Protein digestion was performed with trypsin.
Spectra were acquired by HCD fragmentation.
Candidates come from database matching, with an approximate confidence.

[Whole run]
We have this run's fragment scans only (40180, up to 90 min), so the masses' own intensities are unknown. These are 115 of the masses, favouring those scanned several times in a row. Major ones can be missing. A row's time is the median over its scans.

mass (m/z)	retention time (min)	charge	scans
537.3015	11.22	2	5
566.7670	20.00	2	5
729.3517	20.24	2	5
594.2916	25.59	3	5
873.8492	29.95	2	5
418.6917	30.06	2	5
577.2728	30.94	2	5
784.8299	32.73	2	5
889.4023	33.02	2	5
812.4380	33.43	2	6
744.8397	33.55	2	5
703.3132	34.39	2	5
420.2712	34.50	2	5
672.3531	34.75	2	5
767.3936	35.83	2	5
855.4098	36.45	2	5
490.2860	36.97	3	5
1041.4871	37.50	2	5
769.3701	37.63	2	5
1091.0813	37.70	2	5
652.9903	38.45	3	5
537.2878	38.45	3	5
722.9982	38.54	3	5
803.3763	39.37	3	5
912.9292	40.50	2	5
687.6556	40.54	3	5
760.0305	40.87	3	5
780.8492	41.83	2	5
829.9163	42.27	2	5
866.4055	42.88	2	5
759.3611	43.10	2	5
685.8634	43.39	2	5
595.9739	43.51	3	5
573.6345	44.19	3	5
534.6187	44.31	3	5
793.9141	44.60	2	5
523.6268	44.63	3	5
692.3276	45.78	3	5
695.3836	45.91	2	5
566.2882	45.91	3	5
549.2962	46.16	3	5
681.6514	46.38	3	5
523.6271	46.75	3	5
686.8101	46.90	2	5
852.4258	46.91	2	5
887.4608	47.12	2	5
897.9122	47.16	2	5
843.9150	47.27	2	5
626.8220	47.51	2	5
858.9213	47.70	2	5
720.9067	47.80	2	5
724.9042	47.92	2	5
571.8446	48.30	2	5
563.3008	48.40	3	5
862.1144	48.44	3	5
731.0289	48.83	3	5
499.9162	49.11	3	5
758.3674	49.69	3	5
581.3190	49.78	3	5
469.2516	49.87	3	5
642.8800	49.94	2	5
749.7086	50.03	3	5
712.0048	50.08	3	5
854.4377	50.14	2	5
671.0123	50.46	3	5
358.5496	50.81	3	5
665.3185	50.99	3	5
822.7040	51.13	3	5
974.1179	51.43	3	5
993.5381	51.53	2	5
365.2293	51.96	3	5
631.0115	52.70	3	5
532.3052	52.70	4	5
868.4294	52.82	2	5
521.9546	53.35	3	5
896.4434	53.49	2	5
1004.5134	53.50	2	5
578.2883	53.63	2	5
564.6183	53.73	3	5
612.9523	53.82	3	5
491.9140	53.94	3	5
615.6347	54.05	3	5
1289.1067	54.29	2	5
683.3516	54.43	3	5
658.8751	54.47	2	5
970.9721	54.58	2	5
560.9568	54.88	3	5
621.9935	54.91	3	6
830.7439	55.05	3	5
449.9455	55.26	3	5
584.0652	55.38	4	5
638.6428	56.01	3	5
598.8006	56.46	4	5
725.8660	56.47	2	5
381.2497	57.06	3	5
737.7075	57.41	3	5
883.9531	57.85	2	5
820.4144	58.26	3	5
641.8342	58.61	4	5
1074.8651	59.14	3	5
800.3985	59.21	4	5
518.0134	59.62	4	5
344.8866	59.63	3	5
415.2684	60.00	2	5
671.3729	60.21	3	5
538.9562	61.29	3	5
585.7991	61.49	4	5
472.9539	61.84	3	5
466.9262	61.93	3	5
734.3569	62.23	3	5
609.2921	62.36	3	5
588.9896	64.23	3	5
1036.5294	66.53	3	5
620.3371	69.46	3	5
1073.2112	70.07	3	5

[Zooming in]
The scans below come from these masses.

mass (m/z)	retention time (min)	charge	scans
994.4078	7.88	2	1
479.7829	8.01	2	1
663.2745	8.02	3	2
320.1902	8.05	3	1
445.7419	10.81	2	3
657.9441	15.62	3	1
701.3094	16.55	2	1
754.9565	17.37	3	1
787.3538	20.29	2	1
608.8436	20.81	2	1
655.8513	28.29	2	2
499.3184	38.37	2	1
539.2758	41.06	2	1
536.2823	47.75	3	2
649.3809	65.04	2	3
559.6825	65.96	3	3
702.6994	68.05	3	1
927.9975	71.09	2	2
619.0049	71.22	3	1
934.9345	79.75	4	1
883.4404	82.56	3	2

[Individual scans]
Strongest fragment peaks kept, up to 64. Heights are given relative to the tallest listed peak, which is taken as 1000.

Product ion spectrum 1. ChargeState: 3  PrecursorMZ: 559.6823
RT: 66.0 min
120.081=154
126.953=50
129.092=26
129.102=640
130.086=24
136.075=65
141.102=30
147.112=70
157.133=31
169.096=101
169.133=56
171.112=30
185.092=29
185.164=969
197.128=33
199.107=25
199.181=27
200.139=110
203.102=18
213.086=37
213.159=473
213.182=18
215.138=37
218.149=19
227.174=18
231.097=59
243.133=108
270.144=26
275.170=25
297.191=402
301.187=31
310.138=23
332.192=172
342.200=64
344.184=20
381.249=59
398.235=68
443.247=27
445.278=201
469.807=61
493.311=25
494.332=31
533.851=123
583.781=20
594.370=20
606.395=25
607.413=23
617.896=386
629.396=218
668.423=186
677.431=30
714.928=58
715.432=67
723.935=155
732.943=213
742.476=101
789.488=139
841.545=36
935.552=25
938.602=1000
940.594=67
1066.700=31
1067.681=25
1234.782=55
Peak labels:
  147.112 y1 +K
  218.149 y2 +A
  275.170 y3 +G
  332.192 y4 +G
  445.278 y5 +L
  629.396 y7 +AI
  742.476 y8 +L
  841.545 y9 +V
  938.602 y10 +P
  469.807 y10++
  1066.700 y11 +K
  533.851 y11++
  1234.782 y13 +PA
  617.896 y13++
  668.423 y14++ +T
  732.943 y15++ +E
  789.488 y16++ +L
  213.159 b2 +VL
  342.200 b3 +E
  443.247 b4 +T
  935.552 b9
  129.102 y1-H2O
  130.086 y1-NH3
  200.139 y2-H2O
  723.935 y15-H2O++
  185.164 a2
  141.102 internal PA-CO
  169.096 internal PA
  169.133 internal PV-CO
  171.112 internal LG
  197.128 internal PV
  199.107 internal TP
  199.181 internal IL-CO
  203.102 internal ET-CO
  213.086 internal ET-H2O
  215.138 internal LE-CO
  227.174 internal IL
  231.097 internal ET
  243.133 internal LE
  270.144 internal TPA
  297.191 internal PAK
  381.249 internal PVLA
  493.311 internal PAKPV
  494.332 internal PVLAI
  606.395 internal PAKPVL
  607.413 internal PVLAIL
Assignment: VLETPAKPVLAILGGAK
Conf.: high
Other possibilities: none

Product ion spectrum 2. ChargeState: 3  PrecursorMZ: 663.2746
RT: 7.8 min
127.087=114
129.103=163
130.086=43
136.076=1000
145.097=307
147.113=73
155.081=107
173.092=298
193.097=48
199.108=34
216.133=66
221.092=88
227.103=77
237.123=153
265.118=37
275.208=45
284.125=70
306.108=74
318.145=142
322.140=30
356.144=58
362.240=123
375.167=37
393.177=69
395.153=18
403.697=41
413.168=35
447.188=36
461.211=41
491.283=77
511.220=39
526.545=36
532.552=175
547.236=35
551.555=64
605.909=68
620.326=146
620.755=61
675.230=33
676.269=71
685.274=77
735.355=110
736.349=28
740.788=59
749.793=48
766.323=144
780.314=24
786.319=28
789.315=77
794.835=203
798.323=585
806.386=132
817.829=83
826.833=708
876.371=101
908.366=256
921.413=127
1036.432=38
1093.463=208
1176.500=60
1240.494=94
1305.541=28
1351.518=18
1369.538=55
Peak labels:
  147.113 y1 +K
  275.208 y2 +K
  362.240 y3 +S
  491.283 y4 +E
  620.326 y5 +E
  735.355 y6 +D
  806.386 y7 +A
  403.697 y7++
  921.413 y8 +D
  461.211 y8++
  1036.432 y9 +D
  1093.463 y10 +G
  547.236 y10++
  1240.494 y11 +M(+15.99)
  620.755 y11++
  1369.538 y12 +E
  685.274 y12++
  749.793 y13++ +E
  798.323 y14++ +P
  826.833 y15++ +G
  551.555 y15+++
  908.366 y16++ +Y
  605.909 y16+++
  173.092 b2 +AT
  393.177 b4 +YG
  129.103 y1-H2O
  130.086 y1-NH3
  1176.500 y11-CH4SO
  1305.541 y12-CH4SO
  1351.518 y12-H2O
  676.269 y12-H2O++
  740.788 y13-H2O++
  766.323 y14-CH4SO++
  789.315 y14-H2O++
  794.835 y15-CH4SO++
  817.829 y15-H2O++
  876.371 y16-CH4SO++
  155.081 b2-H2O
  318.145 b3-H2O
  375.167 b4-H2O
  145.097 a2
  193.097 internal YG-CO
  199.108 internal PE-CO
  216.133 internal SK
  221.092 internal YG
  227.103 internal PE
  237.123 internal TY-CO
  265.118 internal TY
  284.125 internal GPE
  322.140 internal TYG
  356.144 internal PEE
  413.168 internal GPEE
  447.188 internal YGPE
  675.230 internal PEEM(+15.99)GD
  136.076 immonium Y
Assignment: ATYGPEEM(+15.99)GDDADEESKK
Conf.: high
Other possibilities: none

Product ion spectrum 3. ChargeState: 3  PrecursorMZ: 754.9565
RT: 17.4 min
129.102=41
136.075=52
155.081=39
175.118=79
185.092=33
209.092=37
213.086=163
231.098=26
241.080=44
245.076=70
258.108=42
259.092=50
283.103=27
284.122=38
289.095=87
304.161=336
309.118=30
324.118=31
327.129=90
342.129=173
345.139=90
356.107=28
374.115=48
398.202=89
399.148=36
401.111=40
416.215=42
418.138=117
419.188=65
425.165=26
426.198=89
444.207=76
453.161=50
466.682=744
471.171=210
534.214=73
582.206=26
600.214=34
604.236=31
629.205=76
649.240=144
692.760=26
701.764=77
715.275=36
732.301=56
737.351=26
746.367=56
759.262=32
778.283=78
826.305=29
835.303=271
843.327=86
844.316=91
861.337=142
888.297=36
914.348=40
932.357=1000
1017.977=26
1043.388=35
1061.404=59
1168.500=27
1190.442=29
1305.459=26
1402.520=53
Peak labels:
  175.118 y1 +R
  304.161 y2 +E
  419.188 y3 +D
  534.214 y4 +D
  649.240 y5 +D
  778.283 y6 +E
  835.303 y7 +G
  932.357 y8 +P
  466.682 y8++
  1061.404 y9 +E
  1190.442 y10 +E
  1305.459 y11 +D
  1402.520 y12 +P
  701.764 y12++
  231.098 b2 +ET
  345.139 b3 +N
  444.207 b4 +V
  604.236 b5 +C(+57.02)
  732.301 b6 +Q
  861.337 b7 +E
  914.348 y8-H2O
  1043.388 y9-H2O
  692.760 y12-H2O++
  213.086 b2-H2O
  327.129 b3-H2O
  426.198 b4-H2O
  715.275 b6-NH3
  843.327 b7-H2O
  844.316 b7-NH3
  416.215 a4
  155.081 internal PG
  241.080 internal EE-H2O
  245.076 internal DE
  258.108 internal QE
  259.092 internal EE
  284.122 internal EPG
  289.095 internal C(+57.02)Q
  324.118 internal EPD-H2O
  342.129 internal EPD
  356.107 internal DEE-H2O
  374.115 internal DEE
  399.148 internal PGED
  418.138 internal C(+57.02)QE
  471.171 internal EPDE
  629.205 internal PGEDDD
Assignment: ETNVC(+57.02)QEPDEEPGEDDDER
Conf.: high
Other possibilities: none

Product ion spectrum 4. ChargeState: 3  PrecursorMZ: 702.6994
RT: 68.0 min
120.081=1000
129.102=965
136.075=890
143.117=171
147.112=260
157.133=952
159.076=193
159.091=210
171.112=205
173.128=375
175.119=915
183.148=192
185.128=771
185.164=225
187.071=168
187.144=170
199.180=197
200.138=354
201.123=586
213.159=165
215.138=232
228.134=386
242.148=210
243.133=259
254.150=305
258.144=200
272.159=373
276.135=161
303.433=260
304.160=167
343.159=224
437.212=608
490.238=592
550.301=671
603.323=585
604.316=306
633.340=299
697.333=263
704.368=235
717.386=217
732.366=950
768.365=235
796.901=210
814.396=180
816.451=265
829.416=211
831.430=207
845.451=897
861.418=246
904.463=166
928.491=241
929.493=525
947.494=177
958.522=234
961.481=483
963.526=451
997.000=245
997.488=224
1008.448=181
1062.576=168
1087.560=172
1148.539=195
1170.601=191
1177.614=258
Peak labels:
  175.119 y1 +R
  304.160 y2 +E
  490.238 y3 +W
  603.323 y4 +L
  732.366 y5 +E
  845.451 y6 +L
  958.522 y7 +L
  1087.560 y8 +E
  796.901 y12++
  861.418 y13++ +E
  961.481 y15++ +SL
  997.000 y16++ +A
  185.128 b2 +LA
  272.159 b3 +S
  1148.539 b10
  829.416 y13-CH4SO++
  254.150 b3-H2O
  157.133 a2
  159.091 immonium W
Assignment: LASLETEKM(+15.99)ELLELWER
Conf.: high
Other possibilities: none

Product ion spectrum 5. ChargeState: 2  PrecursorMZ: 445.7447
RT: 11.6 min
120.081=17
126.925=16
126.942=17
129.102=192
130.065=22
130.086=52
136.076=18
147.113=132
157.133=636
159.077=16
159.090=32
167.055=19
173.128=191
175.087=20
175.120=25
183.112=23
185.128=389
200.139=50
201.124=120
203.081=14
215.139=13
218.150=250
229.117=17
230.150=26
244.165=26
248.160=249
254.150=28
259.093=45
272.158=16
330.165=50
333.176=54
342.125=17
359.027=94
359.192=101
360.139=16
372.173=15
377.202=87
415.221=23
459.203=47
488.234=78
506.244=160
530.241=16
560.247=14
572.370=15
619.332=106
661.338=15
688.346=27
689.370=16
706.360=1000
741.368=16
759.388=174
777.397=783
Peak labels:
  147.113 y1 +K
  248.160 y2 +T
  377.202 y3 +E
  506.244 y4 +E
  619.332 y5 +L
  706.360 y6 +S
  777.397 y7 +A
  185.128 b2 +IA
  272.158 b3 +S
  129.102 y1-H2O
  130.086 y1-NH3
  230.150 y2-H2O
  359.192 y3-H2O
  488.234 y4-H2O
  688.346 y6-H2O
  759.388 y7-H2O
  254.150 b3-H2O
  157.133 a2
  244.165 a3
  159.077 internal AS
  173.128 internal SL-CO
  183.112 internal SL-H2O
  201.124 internal SL
  259.093 internal EE
  330.165 internal SLE
  360.139 internal EET
  372.173 internal LEE
Assignment: IASLEETK
Conf.: high
Other possibilities: none

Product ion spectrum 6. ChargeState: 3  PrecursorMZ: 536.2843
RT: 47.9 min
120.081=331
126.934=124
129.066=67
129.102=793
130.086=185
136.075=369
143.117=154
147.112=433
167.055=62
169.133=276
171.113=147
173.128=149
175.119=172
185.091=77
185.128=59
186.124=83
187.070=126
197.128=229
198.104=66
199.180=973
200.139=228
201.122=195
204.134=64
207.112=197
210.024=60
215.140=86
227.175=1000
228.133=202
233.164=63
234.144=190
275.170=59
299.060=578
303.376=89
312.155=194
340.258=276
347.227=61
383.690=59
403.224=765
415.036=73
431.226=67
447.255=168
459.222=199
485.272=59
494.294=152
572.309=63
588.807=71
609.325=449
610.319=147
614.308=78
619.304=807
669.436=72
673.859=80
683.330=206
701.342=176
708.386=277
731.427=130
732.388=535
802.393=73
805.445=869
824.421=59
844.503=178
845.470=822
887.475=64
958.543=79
Peak labels:
  147.112 y1 +K
  234.144 y2 +S
  347.227 y3 +I
  494.294 y4 +F
  609.325 y5 +D
  708.386 y6 +V
  805.445 y7 +P
  403.224 y7++
  171.113 b2 +LG
  485.272 b5 +KGE
  614.308 b6 +E
  701.342 b7 +S
  802.393 b8 +T
  129.102 y1-H2O
  130.086 y1-NH3
  683.330 b7-H2O
  143.117 a2
  312.155 internal PVD
  459.222 internal PVDF
  572.309 internal PVDFI
  120.081 immonium F
Assignment: LGKGEESTPVDFISK
Conf.: high
Other possibilities: none

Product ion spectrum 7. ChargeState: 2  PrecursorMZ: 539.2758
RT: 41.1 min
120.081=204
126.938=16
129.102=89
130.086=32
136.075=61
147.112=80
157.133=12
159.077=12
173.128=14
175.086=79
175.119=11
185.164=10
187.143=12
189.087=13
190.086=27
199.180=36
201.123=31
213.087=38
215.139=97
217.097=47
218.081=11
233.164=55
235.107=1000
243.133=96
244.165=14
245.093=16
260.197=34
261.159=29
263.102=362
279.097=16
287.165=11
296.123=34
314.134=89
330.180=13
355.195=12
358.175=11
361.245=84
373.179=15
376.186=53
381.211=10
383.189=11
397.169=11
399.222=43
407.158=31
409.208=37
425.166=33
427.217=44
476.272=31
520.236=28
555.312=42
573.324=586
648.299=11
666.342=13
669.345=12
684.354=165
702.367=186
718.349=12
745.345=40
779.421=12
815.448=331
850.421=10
Peak labels:
  147.112 y1 +K
  260.197 y2 +I
  361.245 y3 +T
  476.272 y4 +D
  573.324 y5 +P
  287.165 y5++
  702.367 y6 +E
  815.448 y7 +L
  263.102 b2 +DF
  376.186 b3 +L
  129.102 y1-H2O
  130.086 y1-NH3
  555.312 y5-H2O
  684.354 y6-H2O
  399.222 y7-H2O++
  245.093 b2-H2O
  358.175 b3-H2O
  235.107 a2
  187.143 internal TI-CO
  213.087 internal PD
  215.139 internal TI
  233.164 internal FL-CO
  243.133 internal LE
  261.159 internal FL
  296.123 internal PDT-H2O
  314.134 internal PDT
  427.217 internal PDTI
  120.081 immonium F
Assignment: DFLEPDTIK
Conf.: high
Other possibilities: none

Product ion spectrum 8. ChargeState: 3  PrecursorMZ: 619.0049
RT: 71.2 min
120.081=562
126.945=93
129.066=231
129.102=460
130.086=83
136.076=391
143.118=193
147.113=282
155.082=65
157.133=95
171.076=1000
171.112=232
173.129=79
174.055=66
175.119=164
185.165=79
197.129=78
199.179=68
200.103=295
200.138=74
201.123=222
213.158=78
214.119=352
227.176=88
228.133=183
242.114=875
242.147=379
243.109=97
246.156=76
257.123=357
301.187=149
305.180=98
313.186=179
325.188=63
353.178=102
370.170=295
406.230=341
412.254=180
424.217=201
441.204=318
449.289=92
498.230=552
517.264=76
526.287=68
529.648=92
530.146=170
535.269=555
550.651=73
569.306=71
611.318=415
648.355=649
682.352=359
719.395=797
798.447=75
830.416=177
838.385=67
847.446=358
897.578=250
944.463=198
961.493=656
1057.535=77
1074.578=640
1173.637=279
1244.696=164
Peak labels:
  147.113 y1 +K
  305.180 y3 +GT
  406.230 y4 +T
  535.269 y5 +E
  648.355 y6 +I
  719.395 y7 +A
  847.446 y8 +Q
  961.493 y9 +N
  1074.578 y10 +L
  1173.637 y11 +V
  1244.696 y12 +A
  171.076 b2 +(+42.01)-AG
  242.114 b3 +A
  370.170 b4 +Q
  441.204 b5 +A
  498.230 b6 +G
  611.318 b7 +L
  682.352 b8 +A
  129.102 y1-H2O
  130.086 y1-NH3
  517.264 y5-H2O
  830.416 y8-NH3
  944.463 y9-NH3
  1057.535 y10-NH3
  798.447 y16-H2O++
  214.119 a3
  129.066 internal GA
  143.118 internal GL-CO
  171.112 internal GL
  185.165 internal VL-CO
  200.103 internal AQ
  200.138 internal LN-CO
  213.158 internal VL
  228.133 internal LN
  242.147 internal AGL
  243.109 internal NQ
  257.123 internal GAQ
  313.186 internal QAI
Assignment: (+42.01)-AGAQAGLAVLNQAIETGTK
Conf.: high
Other possibilities: none

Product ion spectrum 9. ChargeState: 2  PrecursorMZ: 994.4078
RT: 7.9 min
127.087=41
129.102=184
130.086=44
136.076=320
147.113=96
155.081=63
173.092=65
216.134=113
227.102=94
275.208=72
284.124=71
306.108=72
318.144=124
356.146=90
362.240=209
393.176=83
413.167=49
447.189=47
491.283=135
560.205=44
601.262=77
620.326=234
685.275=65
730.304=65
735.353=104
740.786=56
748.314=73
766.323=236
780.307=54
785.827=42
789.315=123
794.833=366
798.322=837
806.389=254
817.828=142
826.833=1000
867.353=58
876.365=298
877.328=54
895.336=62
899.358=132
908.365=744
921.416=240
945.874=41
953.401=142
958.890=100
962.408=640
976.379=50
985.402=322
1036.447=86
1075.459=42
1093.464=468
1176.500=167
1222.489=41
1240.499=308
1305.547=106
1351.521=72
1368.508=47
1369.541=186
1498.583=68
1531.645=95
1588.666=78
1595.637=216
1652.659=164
The same neutral mass as scan 2, at another charge and at about the same time. Shared peaks include scan 2's y9, y10, y11, y12, y12++, y14++, y15++ and y16++.
Peak labels:
  147.113 y1 +K
  275.208 y2 +K
  362.240 y3 +S
  491.283 y4 +E
  620.326 y5 +E
  735.353 y6 +D
  806.389 y7 +A
  921.416 y8 +D
  1036.447 y9 +D
  1093.464 y10 +G
  1240.499 y11 +M(+15.99)
  1369.541 y12 +E
  685.275 y12++
  1498.583 y13 +E
  1595.637 y14 +P
  798.322 y14++
  1652.659 y15 +G
  826.833 y15++
  908.365 y16++ +Y
  958.890 y17++ +T
  173.092 b2 +AT
  393.176 b4 +YG
  748.314 b7 +PEE
  129.102 y1-H2O
  130.086 y1-NH3
  1075.459 y10-H2O
  1176.500 y11-CH4SO
  1222.489 y11-H2O
  1305.547 y12-CH4SO
  1351.521 y12-H2O
  740.786 y13-H2O++
  1531.645 y14-CH4SO
  766.323 y14-CH4SO++
  789.315 y14-H2O++
  1588.666 y15-CH4SO
  794.833 y15-CH4SO++
  817.828 y15-H2O++
  876.365 y16-CH4SO++
  899.358 y16-H2O++
  155.081 b2-H2O
  318.144 b3-H2O
  601.262 b6-H2O
  730.304 b7-H2O
  962.408 prec-CH4SO++
  985.402 prec-H2O++
  216.134 internal SK
  227.102 internal PE
  284.124 internal GPE
  356.146 internal PEE
  413.167 internal GPEE
  447.189 internal YGPE
  560.205 internal PEEM(+15.99)G
  136.076 immonium Y
Assignment: ATYGPEEM(+15.99)GDDADEESKK
Conf.: high
Other possibilities: none

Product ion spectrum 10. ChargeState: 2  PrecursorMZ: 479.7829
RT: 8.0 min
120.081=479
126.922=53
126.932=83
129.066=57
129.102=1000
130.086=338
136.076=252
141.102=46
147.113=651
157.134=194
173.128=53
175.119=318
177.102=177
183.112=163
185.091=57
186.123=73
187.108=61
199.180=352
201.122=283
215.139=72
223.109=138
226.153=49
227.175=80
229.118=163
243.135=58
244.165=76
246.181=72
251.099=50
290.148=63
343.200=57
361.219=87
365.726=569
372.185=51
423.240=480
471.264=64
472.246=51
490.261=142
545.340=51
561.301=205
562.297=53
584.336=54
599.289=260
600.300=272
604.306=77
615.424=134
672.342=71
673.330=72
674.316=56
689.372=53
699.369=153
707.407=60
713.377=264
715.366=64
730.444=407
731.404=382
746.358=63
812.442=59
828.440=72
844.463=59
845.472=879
Peak labels:
  147.113 y1 +K
  246.181 y2 +V
  244.165 y4++ +QI
  615.424 y5 +K
  730.444 y6 +D
  365.726 y6++
  845.472 y7 +D
  423.240 y7++
  229.118 b2 +ID
  472.246 b4 +DK
  600.300 b5 +Q
  713.377 b6 +I
  812.442 b7 +V
  129.102 y1-H2O
  130.086 y1-NH3
  828.440 y7-NH3
  201.122 a2
  471.264 prec-NH3++
  372.185 internal DKQ
Assignment: IDDKQIVK
Conf.: high
Other possibilities: none

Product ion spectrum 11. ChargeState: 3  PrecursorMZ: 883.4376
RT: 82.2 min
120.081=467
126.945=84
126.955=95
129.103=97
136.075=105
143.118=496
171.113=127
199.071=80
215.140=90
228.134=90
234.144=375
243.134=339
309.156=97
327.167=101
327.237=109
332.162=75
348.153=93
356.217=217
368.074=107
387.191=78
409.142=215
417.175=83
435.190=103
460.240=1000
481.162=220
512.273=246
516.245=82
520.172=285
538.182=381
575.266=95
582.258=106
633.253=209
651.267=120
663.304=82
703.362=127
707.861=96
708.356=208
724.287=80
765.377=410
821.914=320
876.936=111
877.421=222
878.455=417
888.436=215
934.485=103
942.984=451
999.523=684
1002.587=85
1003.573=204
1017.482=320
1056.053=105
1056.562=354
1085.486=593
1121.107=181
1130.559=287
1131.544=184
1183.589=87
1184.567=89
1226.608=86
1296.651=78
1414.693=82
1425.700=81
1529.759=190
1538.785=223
Peak labels:
  234.144 y2 +SK
  460.240 y4 +PE
  575.266 y5 +D
  703.362 y6 +K
  888.436 y8 +NA
  1017.482 y9 +E
  1130.559 y10 +I
  1414.693 y13 +GNL
  707.861 y13++
  1529.759 y14 +D
  765.377 y14++
  821.914 y15++ +L
  878.455 y16++ +L
  942.984 y17++ +E
  999.523 y18++ +L
  1056.053 y19++ +I
  171.113 b2 +GI
  409.142 b4 +C(+47.98)S
  538.182 b5 +E
  651.267 b6 +I
  129.103 y1-H2O
  1226.608 y11-NH3
  934.485 y17-NH3++
  520.172 b5-H2O
  633.253 b6-H2O
  143.118 a2
  877.421 prec-H2O+++
  215.140 internal EI-CO
  228.134 internal NL
  243.134 internal EI
  356.217 internal EIL
  368.074 internal C(+47.98)SE
  481.162 internal IC(+47.98)SE
Assignment: GIC(+47.98)SEILELLDGNLIENAKDPESK
Conf.: fairly high
Other possibilities: none

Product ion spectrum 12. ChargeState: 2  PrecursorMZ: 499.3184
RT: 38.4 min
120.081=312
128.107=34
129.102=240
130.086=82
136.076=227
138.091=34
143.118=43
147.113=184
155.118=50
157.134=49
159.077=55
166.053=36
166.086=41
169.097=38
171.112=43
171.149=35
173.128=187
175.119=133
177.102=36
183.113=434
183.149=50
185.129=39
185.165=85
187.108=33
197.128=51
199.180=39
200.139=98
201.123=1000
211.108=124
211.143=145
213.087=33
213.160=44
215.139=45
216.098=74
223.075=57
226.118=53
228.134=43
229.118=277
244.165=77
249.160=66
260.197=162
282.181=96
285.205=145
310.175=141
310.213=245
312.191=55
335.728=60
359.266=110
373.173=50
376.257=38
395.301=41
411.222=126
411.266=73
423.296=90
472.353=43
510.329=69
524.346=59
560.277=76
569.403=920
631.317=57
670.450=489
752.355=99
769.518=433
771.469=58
Peak labels:
  147.113 y1 +K
  260.197 y2 +I
  359.266 y3 +V
  472.353 y4 +L
  569.403 y5 +P
  285.205 y5++
  670.450 y6 +T
  335.728 y6++
  769.518 y7 +V
  229.118 b2 +EV
  129.102 y1-H2O
  130.086 y1-NH3
  376.257 y7-H2O++
  211.108 b2-H2O
  310.175 b3-H2O
  411.222 b4-H2O
  201.123 a2
  183.149 internal PL-CO
  185.165 internal LV-CO
  211.143 internal PL
  213.160 internal LV
  310.213 internal PLV
  312.191 internal TPL
  423.296 internal PLVI
Assignment: EVVTPLVIK
Conf.: high
Other possibilities: none

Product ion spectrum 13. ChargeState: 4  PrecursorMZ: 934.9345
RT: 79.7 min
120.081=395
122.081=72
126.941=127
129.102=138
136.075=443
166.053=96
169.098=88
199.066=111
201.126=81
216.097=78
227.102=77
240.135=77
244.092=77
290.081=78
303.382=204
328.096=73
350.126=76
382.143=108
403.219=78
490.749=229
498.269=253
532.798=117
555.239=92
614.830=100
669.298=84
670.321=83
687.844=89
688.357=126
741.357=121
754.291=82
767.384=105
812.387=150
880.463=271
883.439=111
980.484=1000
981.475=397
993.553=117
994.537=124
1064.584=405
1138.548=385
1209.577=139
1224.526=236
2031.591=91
Peak labels:
  498.269 y4
  670.321 y6 +GD
  741.357 y7 +A
  812.387 y8 +A
  883.439 y9 +A
  980.484 y10 +P
  490.749 y10++
  1138.548 y12 +GT
  1209.577 y13 +A
  767.384 b8
  880.463 b9 +I
  993.553 b10 +L
  1064.584 b11 +A
  129.102 y1-H2O
  169.098 internal PA
  216.097 internal SQ
  240.135 internal PAA
  244.092 internal QD
  290.081 internal C(+57.02)E
  382.143 internal AYM(+15.99)
  120.081 immonium F
  136.075 immonium Y
Assignment: VPAAGWGQILAYM(+15.99)AFC(+57.02)EVSQDQSAGTPAAAGDFGFK isolated at M+2
Conf.: very low
Other possibilities: VPAAGWGQILAYM(+15.99)AFC(+57.02)EVSQ(+0.98)DQSAGTPAAAGDFGFK isolated at M+1 [very low]; VPAAGWGQILAYM(+15.99)AFC(+57.02)EVSQDQ(+0.98)SAGTPAAAGDFGFK isolated at M+1 [very low]

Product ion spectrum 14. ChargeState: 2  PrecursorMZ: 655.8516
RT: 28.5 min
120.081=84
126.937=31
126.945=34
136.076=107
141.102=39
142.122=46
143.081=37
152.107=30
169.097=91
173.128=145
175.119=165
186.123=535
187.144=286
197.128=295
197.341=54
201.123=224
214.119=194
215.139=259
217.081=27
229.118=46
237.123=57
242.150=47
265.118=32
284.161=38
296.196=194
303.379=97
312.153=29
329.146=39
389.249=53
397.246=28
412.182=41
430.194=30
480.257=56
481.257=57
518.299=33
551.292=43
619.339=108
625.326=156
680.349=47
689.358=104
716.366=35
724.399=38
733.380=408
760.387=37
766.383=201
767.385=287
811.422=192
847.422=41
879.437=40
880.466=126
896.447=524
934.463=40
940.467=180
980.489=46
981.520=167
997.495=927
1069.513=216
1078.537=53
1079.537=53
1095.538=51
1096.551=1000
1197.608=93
Peak labels:
  175.119 y1 +R
  389.249 y3 +TI
  518.299 y4 +E
  619.339 y5 +T
  733.380 y6 +N
  896.447 y7 +Y
  997.495 y8 +T
  1096.551 y9 +V
  1197.608 y10 +T
  215.139 b2 +LT
  716.366 y6-NH3
  1078.537 y9-H2O
  1079.537 y9-NH3
  197.128 b2-H2O
  296.196 b3-H2O
  397.246 b4-H2O
  187.144 a2
  173.128 internal TV-CO
  201.123 internal TV
  237.123 internal TY-CO
  265.118 internal TY
  136.076 immonium Y
Assignment: LTVTYNTETIR
Conf.: high
Other possibilities: none
Looks chimeric with: NVDTLSQAGFTR, charge 2, m/z 654.83; its peaks: b2 214.119, b3 329.146, b4 430.194, y4 480.257, y5 551.292, y7 766.383, y10 1095.538

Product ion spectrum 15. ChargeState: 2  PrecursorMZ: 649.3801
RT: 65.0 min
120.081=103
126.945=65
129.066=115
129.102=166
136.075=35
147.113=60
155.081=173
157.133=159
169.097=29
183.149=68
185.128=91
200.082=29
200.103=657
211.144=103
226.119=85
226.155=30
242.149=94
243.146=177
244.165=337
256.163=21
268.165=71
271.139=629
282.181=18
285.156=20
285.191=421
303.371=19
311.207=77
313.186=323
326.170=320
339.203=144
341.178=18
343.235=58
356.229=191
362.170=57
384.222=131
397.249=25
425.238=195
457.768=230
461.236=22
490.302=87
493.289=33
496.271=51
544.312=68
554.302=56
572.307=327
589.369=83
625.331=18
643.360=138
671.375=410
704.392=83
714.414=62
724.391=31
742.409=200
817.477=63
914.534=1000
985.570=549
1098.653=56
Peak labels:
  147.113 y1 +K
  244.165 y2 +P
  343.235 y3 +V
  490.302 y4 +F
  589.369 y5 +V
  704.392 y6 +D
  817.477 y7 +L
  914.534 y8 +P
  457.768 y8++
  985.570 y9 +A
  493.289 y9++
  1098.653 y10 +I
  129.066 b2 +AG
  200.103 b3 +A
  313.186 b4 +I
  384.222 b5 +A
  129.102 y1-H2O
  226.155 y2-H2O
  285.191 a4
  356.229 a5
  157.133 internal AI-CO
  169.097 internal AP
  183.149 internal PL-CO
  185.128 internal AI
  211.144 internal PL
  242.149 internal GAI
  256.163 internal AIA
  282.181 internal IAP
  326.170 internal PLD
  362.170 internal DVF
  425.238 internal PLDV
  461.236 internal DVFV
  572.307 internal PLDVF
  671.375 internal PLDVFV
  120.081 immonium F
Assignment: AGAIAPLDVFVPK
Conf.: high
Other possibilities: none

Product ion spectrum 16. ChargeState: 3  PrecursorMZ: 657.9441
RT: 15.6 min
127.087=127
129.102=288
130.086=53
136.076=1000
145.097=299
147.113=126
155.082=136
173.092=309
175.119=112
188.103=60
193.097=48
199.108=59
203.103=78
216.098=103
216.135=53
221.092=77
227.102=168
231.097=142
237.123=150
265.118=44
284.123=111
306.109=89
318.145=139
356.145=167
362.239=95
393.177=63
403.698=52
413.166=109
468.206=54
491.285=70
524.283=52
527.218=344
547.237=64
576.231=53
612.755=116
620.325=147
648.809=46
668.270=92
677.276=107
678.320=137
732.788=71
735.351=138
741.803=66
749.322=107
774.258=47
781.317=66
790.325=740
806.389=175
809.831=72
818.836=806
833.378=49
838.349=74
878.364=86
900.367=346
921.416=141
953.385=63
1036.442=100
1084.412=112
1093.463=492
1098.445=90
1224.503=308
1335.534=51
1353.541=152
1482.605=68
Compared with scan 9, the neutral mass is about 15.99 Da lighter. The peaks in common include scan 9's y3, y4, y5, y6, y7, y8, y9 and y10. Shifted by that mass, divided by the ion's charge: scan 9's y11 to 1224.503, y12 to 1353.541, y12++ to 677.276, y14++ to 790.325, y15++ to 818.836.
Peak labels:
  147.113 y1 +K
  362.239 y3 +SK
  491.285 y4 +E
  620.325 y5 +E
  735.351 y6 +D
  806.389 y7 +A
  403.698 y7++
  921.416 y8 +D
  1036.442 y9 +D
  1093.463 y10 +G
  547.237 y10++
  1224.503 y11 +M
  612.755 y11++
  1353.541 y12 +E
  677.276 y12++
  741.803 y13++ +E
  790.325 y14++ +P
  818.836 y15++ +G
  900.367 y16++ +Y
  173.092 b2 +AT
  393.177 b4 +YG
  129.102 y1-H2O
  130.086 y1-NH3
  1335.534 y12-H2O
  668.270 y12-H2O++
  732.788 y13-H2O++
  781.317 y14-H2O++
  809.831 y15-H2O++
  155.082 b2-H2O
  318.145 b3-H2O
  145.097 a2
  193.097 internal YG-CO
  199.108 internal PE-CO
  216.135 internal SK
  221.092 internal YG
  227.102 internal PE
  237.123 internal TY-CO
  265.118 internal TY
  284.123 internal GPE
  356.145 internal PEE
  413.166 internal GPEE
  136.076 immonium Y
Assignment: ATYGPEEMGDDADEESKK
Conf.: high
Other possibilities: none

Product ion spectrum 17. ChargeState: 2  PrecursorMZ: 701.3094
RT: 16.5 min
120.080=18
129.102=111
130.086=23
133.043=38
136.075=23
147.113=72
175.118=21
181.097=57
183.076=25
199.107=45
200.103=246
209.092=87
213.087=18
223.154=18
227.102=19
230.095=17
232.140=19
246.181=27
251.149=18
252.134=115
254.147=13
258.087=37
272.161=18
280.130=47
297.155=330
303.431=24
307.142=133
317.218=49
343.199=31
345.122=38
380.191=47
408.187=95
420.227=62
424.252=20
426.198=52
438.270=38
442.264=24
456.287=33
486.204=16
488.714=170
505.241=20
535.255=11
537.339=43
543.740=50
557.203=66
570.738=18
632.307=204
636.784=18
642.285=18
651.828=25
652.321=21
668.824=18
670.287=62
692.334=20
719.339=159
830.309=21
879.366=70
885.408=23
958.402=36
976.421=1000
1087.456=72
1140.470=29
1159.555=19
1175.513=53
Peak labels:
  147.113 y1 +K
  307.142 y2 +C(+57.02)
  420.227 y3 +I
  535.255 y4 +D
  632.307 y5 +P
  719.339 y6 +S
  879.366 y7 +C(+57.02)
  976.421 y8 +P
  488.714 y8++
  1175.513 y10 +AQ
  636.784 y11++ +P
  227.102 b2 +EP
  426.198 b4 +AQ
  129.102 y1-H2O
  130.086 y1-NH3
  958.402 y8-H2O
  1087.456 y9-NH3
  543.740 y9-H2O++
  209.092 b2-H2O
  280.130 b3-H2O
  408.187 b4-H2O
  505.241 b5-H2O
  199.107 a2
  200.103 internal AQ
  213.087 internal PD
  297.155 internal PAQ
  345.122 internal PC(+57.02)S
  486.204 internal PDIC(+57.02)
  557.203 internal PC(+57.02)SPD
  670.287 internal PC(+57.02)SPDI
  133.043 immonium C(cam)
Assignment: EPAQPC(+57.02)SPDIC(+57.02)K
Conf.: high
Other possibilities: none

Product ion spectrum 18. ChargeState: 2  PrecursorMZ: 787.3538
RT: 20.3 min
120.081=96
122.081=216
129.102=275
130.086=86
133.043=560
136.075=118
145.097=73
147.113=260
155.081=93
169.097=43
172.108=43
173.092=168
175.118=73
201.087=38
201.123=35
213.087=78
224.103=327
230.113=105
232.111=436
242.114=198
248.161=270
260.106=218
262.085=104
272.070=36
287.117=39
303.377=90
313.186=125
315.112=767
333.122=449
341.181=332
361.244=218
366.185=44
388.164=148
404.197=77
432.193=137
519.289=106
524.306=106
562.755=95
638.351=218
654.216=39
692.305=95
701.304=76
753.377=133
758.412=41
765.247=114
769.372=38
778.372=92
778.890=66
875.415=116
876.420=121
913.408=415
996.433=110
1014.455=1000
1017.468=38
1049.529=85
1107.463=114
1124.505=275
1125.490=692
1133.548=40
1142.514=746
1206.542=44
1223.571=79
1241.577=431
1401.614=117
Peak labels:
  147.113 y1 +K
  248.161 y2 +T
  361.244 y3 +L
  524.306 y4 +Y
  638.351 y5 +N
  753.377 y6 +D
  913.408 y7 +C(+57.02)
  1014.455 y8 +T
  1142.514 y9 +Q
  1241.577 y10 +V
  1401.614 y11 +C(+57.02)
  701.304 y11++
  173.092 b2 +AT
  333.122 b3 +C(+57.02)
  432.193 b4 +V
  129.102 y1-H2O
  130.086 y1-NH3
  1124.505 y9-H2O
  1125.490 y9-NH3
  562.755 y9-H2O++
  1223.571 y10-H2O
  692.305 y11-H2O++
  155.081 b2-H2O
  315.112 b3-H2O
  145.097 a2
  404.197 a4
  230.113 internal QT
  232.111 internal C(+57.02)V-CO
  260.106 internal C(+57.02)V
  262.085 internal TC(+57.02)
  388.164 internal C(+57.02)VQ
  133.043 immonium C(cam)
  136.075 immonium Y
Assignment: ATC(+57.02)VQTC(+57.02)DNYLTK
Conf.: high
Other possibilities: none

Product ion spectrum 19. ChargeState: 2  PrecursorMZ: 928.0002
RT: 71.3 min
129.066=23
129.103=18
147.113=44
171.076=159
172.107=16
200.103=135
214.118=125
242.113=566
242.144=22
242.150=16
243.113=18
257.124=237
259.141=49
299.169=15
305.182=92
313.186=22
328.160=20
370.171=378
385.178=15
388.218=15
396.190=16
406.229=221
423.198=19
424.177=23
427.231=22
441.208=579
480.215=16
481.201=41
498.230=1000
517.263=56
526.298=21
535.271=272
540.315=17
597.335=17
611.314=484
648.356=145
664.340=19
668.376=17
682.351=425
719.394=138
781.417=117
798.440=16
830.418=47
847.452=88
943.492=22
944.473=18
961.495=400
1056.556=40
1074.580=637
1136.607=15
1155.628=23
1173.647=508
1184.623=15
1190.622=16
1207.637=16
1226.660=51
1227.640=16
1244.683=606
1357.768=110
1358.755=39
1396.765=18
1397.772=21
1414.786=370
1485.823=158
Same neutral mass as scan 8, in a different charge state and at about the same time. The peaks in common include scan 8's y5, y6, y7, y8, y9, y10, y11 and y12.
Peak labels:
  147.113 y1 +K
  305.182 y3 +GT
  406.229 y4 +T
  535.271 y5 +E
  648.356 y6 +I
  719.394 y7 +A
  847.452 y8 +Q
  961.495 y9 +N
  1074.580 y10 +L
  1173.647 y11 +V
  1244.683 y12 +A
  1357.768 y13 +L
  1414.786 y14 +G
  1485.823 y15 +A
  171.076 b2 +(+42.01)-AG
  242.113 b3 +A
  370.171 b4 +Q
  441.208 b5 +A
  498.230 b6 +G
  611.314 b7 +L
  682.351 b8 +A
  781.417 b9 +V
  1136.607 b12 +LNQ
  1207.637 b13 +A
  129.103 y1-H2O
  388.218 y4-H2O
  517.263 y5-H2O
  830.418 y8-NH3
  944.473 y9-NH3
  1155.628 y11-H2O
  1397.772 y14-NH3
  798.440 y16-H2O++
  423.198 b5-H2O
  424.177 b5-NH3
  480.215 b6-H2O
  481.201 b6-NH3
  664.340 b8-H2O
  1190.622 b13-NH3
  214.118 a3
  129.066 internal GA
  172.107 internal AQ-CO
  200.103 internal AQ
  242.150 internal AGL
  257.124 internal GAQ
  313.186 internal QAI
  328.160 internal GAQA
  427.231 internal LNQA
Assignment: (+42.01)-AGAQAGLAVLNQAIETGTK
Conf.: high
Other possibilities: none

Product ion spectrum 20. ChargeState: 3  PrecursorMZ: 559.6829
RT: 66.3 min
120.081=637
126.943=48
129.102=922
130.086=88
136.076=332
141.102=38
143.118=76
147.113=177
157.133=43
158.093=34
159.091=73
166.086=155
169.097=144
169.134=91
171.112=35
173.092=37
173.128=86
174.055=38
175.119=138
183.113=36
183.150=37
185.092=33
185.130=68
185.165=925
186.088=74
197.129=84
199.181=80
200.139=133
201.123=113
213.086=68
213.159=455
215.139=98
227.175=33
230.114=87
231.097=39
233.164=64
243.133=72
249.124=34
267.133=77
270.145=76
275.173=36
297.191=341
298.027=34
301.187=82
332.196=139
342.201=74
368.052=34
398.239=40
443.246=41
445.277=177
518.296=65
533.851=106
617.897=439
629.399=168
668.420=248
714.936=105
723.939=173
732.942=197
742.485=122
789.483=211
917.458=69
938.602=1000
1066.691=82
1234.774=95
Same precursor as scan 1 and at about the same time. Shared peaks include scan 1's y10, y11, y11++, y13, y13++, y14++, y15++ and y16++.
Peak labels:
  147.113 y1 +K
  275.173 y3 +GA
  332.196 y4 +G
  445.277 y5 +L
  629.399 y7 +AI
  742.485 y8 +L
  938.602 y10 +PV
  1066.691 y11 +K
  533.851 y11++
  1234.774 y13 +PA
  617.897 y13++
  668.420 y14++ +T
  732.942 y15++ +E
  789.483 y16++ +L
  213.159 b2 +VL
  342.201 b3 +E
  443.246 b4 +T
  129.102 y1-H2O
  130.086 y1-NH3
  200.139 y2-H2O
  201.123 y2-NH3
  723.939 y15-H2O++
  185.165 a2
  141.102 internal PA-CO
  143.118 internal LG-CO
  157.133 internal LA-CO
  169.097 internal PA
  169.134 internal PV-CO
  171.112 internal LG
  185.130 internal LA
  186.088 internal GGA
  197.129 internal PV
  199.181 internal IL-CO
  213.086 internal ET-H2O
  215.139 internal LE-CO
  227.175 internal IL
  231.097 internal ET
  243.133 internal LE
  270.145 internal TPA
  297.191 internal PAK
  398.239 internal TPAK
Assignment: VLETPAKPVLAILGGAK
Conf.: high
Other possibilities: none

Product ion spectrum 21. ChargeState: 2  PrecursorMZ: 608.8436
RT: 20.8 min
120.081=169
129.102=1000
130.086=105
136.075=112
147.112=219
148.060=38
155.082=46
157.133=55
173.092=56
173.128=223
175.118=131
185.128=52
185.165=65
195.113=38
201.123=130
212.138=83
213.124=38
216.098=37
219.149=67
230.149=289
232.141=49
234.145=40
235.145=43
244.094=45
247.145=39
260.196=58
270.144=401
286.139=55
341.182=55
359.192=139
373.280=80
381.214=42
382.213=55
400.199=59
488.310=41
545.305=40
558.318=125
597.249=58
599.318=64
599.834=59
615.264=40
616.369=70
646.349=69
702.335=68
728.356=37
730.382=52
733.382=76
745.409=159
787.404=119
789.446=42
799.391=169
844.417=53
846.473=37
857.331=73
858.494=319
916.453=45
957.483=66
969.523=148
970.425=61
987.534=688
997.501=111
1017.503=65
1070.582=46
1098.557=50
Peak labels:
  147.112 y1 +K
  260.196 y2 +L
  373.280 y3 +L
  488.310 y4 +D
  616.369 y5 +Q
  745.409 y6 +E
  858.494 y7 +L
  987.534 y8 +E
  558.318 y9++ +K
  230.149 b2 +TK
  359.192 b3 +E
  957.483 b8
  1070.582 b9 +L
  129.102 y1-H2O
  130.086 y1-NH3
  969.523 y8-H2O
  212.138 b2-H2O
  213.124 b2-NH3
  341.182 b3-H2O
  599.834 prec-H2O++
Assignment: TKELEQDLLK
Conf.: high
Other possibilities: none

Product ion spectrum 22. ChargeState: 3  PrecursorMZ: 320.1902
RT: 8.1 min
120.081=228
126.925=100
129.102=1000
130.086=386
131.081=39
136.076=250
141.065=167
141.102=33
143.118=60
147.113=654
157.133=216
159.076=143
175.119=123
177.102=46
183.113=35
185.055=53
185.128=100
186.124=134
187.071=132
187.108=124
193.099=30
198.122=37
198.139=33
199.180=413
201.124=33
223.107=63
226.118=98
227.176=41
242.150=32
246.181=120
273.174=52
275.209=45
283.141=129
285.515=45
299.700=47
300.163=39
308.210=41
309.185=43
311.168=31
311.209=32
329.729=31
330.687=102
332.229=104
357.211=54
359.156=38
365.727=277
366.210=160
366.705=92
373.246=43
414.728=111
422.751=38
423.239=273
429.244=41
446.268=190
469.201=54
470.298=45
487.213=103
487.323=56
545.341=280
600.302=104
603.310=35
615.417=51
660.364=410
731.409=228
The same neutral mass as scan 10, at another charge and at about the same time. Recurring here: that scan's b5, y1, y2, y5, y6++ and y7++.
Peak labels:
  147.113 y1 +K
  246.181 y2 +V
  487.323 y4 +QI
  615.417 y5 +K
  308.210 y5++
  365.727 y6++ +D
  423.239 y7++ +D
  600.302 b5
  129.102 y1-H2O
  130.086 y1-NH3
  470.298 y4-NH3
  299.700 y5-NH3++
  357.211 y6-NH3++
  414.728 y7-NH3++
  201.124 a2
  359.156 internal DDK
  487.213 internal DDKQ
Assignment: IDDKQIVK
Conf.: high
Other possibilities: none

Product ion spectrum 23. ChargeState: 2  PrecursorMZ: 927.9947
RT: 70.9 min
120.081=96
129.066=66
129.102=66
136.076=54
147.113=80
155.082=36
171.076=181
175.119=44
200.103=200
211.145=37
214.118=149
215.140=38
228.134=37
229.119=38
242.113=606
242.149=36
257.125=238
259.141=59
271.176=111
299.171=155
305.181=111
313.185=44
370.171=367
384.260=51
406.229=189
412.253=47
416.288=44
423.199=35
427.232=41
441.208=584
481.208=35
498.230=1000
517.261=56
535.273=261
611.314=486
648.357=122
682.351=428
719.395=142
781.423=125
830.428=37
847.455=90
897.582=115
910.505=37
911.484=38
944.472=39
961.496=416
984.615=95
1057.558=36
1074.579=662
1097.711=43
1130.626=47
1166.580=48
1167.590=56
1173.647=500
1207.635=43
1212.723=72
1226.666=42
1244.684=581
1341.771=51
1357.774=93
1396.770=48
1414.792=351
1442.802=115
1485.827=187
Same precursor as scan 19 and at about the same time. Recurring here: scan 19's y8, y9, y10, y11, y12, y13, y14 and y15.
Peak labels:
  147.113 y1 +K
  305.181 y3 +GT
  406.229 y4 +T
  535.273 y5 +E
  648.357 y6 +I
  719.395 y7 +A
  847.455 y8 +Q
  961.496 y9 +N
  1074.579 y10 +L
  1173.647 y11 +V
  1244.684 y12 +A
  1357.774 y13 +L
  1414.792 y14 +G
  1485.827 y15 +A
  171.076 b2 +(+42.01)-AG
  242.113 b3 +A
  370.171 b4 +Q
  441.208 b5 +A
  498.230 b6 +G
  611.314 b7 +L
  682.351 b8 +A
  781.423 b9 +V
  1207.635 b13
  129.102 y1-H2O
  517.261 y5-H2O
  830.428 y8-NH3
  944.472 y9-NH3
  1057.558 y10-NH3
  1226.666 y12-H2O
  1396.770 y14-H2O
  423.199 b5-H2O
  481.208 b6-NH3
  214.118 a3
  129.066 internal GA
  200.103 internal AQ
  228.134 internal LN
  242.149 internal AGL
  257.125 internal GAQ
  313.185 internal QAI
  427.232 internal LNQA
Assignment: (+42.01)-AGAQAGLAVLNQAIETGTK
Conf.: fairly high
Other possibilities: none

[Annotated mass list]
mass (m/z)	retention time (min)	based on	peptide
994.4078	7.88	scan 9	ATYGPEEM(+15.99)GDDADEESKK
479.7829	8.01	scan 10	IDDKQIVK
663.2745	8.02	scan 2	ATYGPEEM(+15.99)GDDADEESKK
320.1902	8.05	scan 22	IDDKQIVK
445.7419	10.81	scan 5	IASLEETK
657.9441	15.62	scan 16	ATYGPEEMGDDADEESKK
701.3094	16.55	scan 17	EPAQPC(+57.02)SPDIC(+57.02)K
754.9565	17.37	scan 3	ETNVC(+57.02)QEPDEEPGEDDDER
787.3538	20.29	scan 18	ATC(+57.02)VQTC(+57.02)DNYLTK
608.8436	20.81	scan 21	TKELEQDLLK
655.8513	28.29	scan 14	LTVTYNTETIR
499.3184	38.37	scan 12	EVVTPLVIK
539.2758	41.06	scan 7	DFLEPDTIK
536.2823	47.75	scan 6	LGKGEESTPVDFISK
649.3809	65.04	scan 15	AGAIAPLDVFVPK
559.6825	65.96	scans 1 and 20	VLETPAKPVLAILGGAK
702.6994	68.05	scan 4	LASLETEKM(+15.99)ELLELWER
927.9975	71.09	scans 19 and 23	(+42.01)-AGAQAGLAVLNQAIETGTK
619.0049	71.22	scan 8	(+42.01)-AGAQAGLAVLNQAIETGTK
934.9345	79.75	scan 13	VPAAGWGQILAYM(+15.99)AFC(+57.02)EVSQDQSAGTPAAAGDFGFK isolated at M+2 (uncertain)
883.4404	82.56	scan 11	GIC(+47.98)SEILELLDGNLIENAKDPESK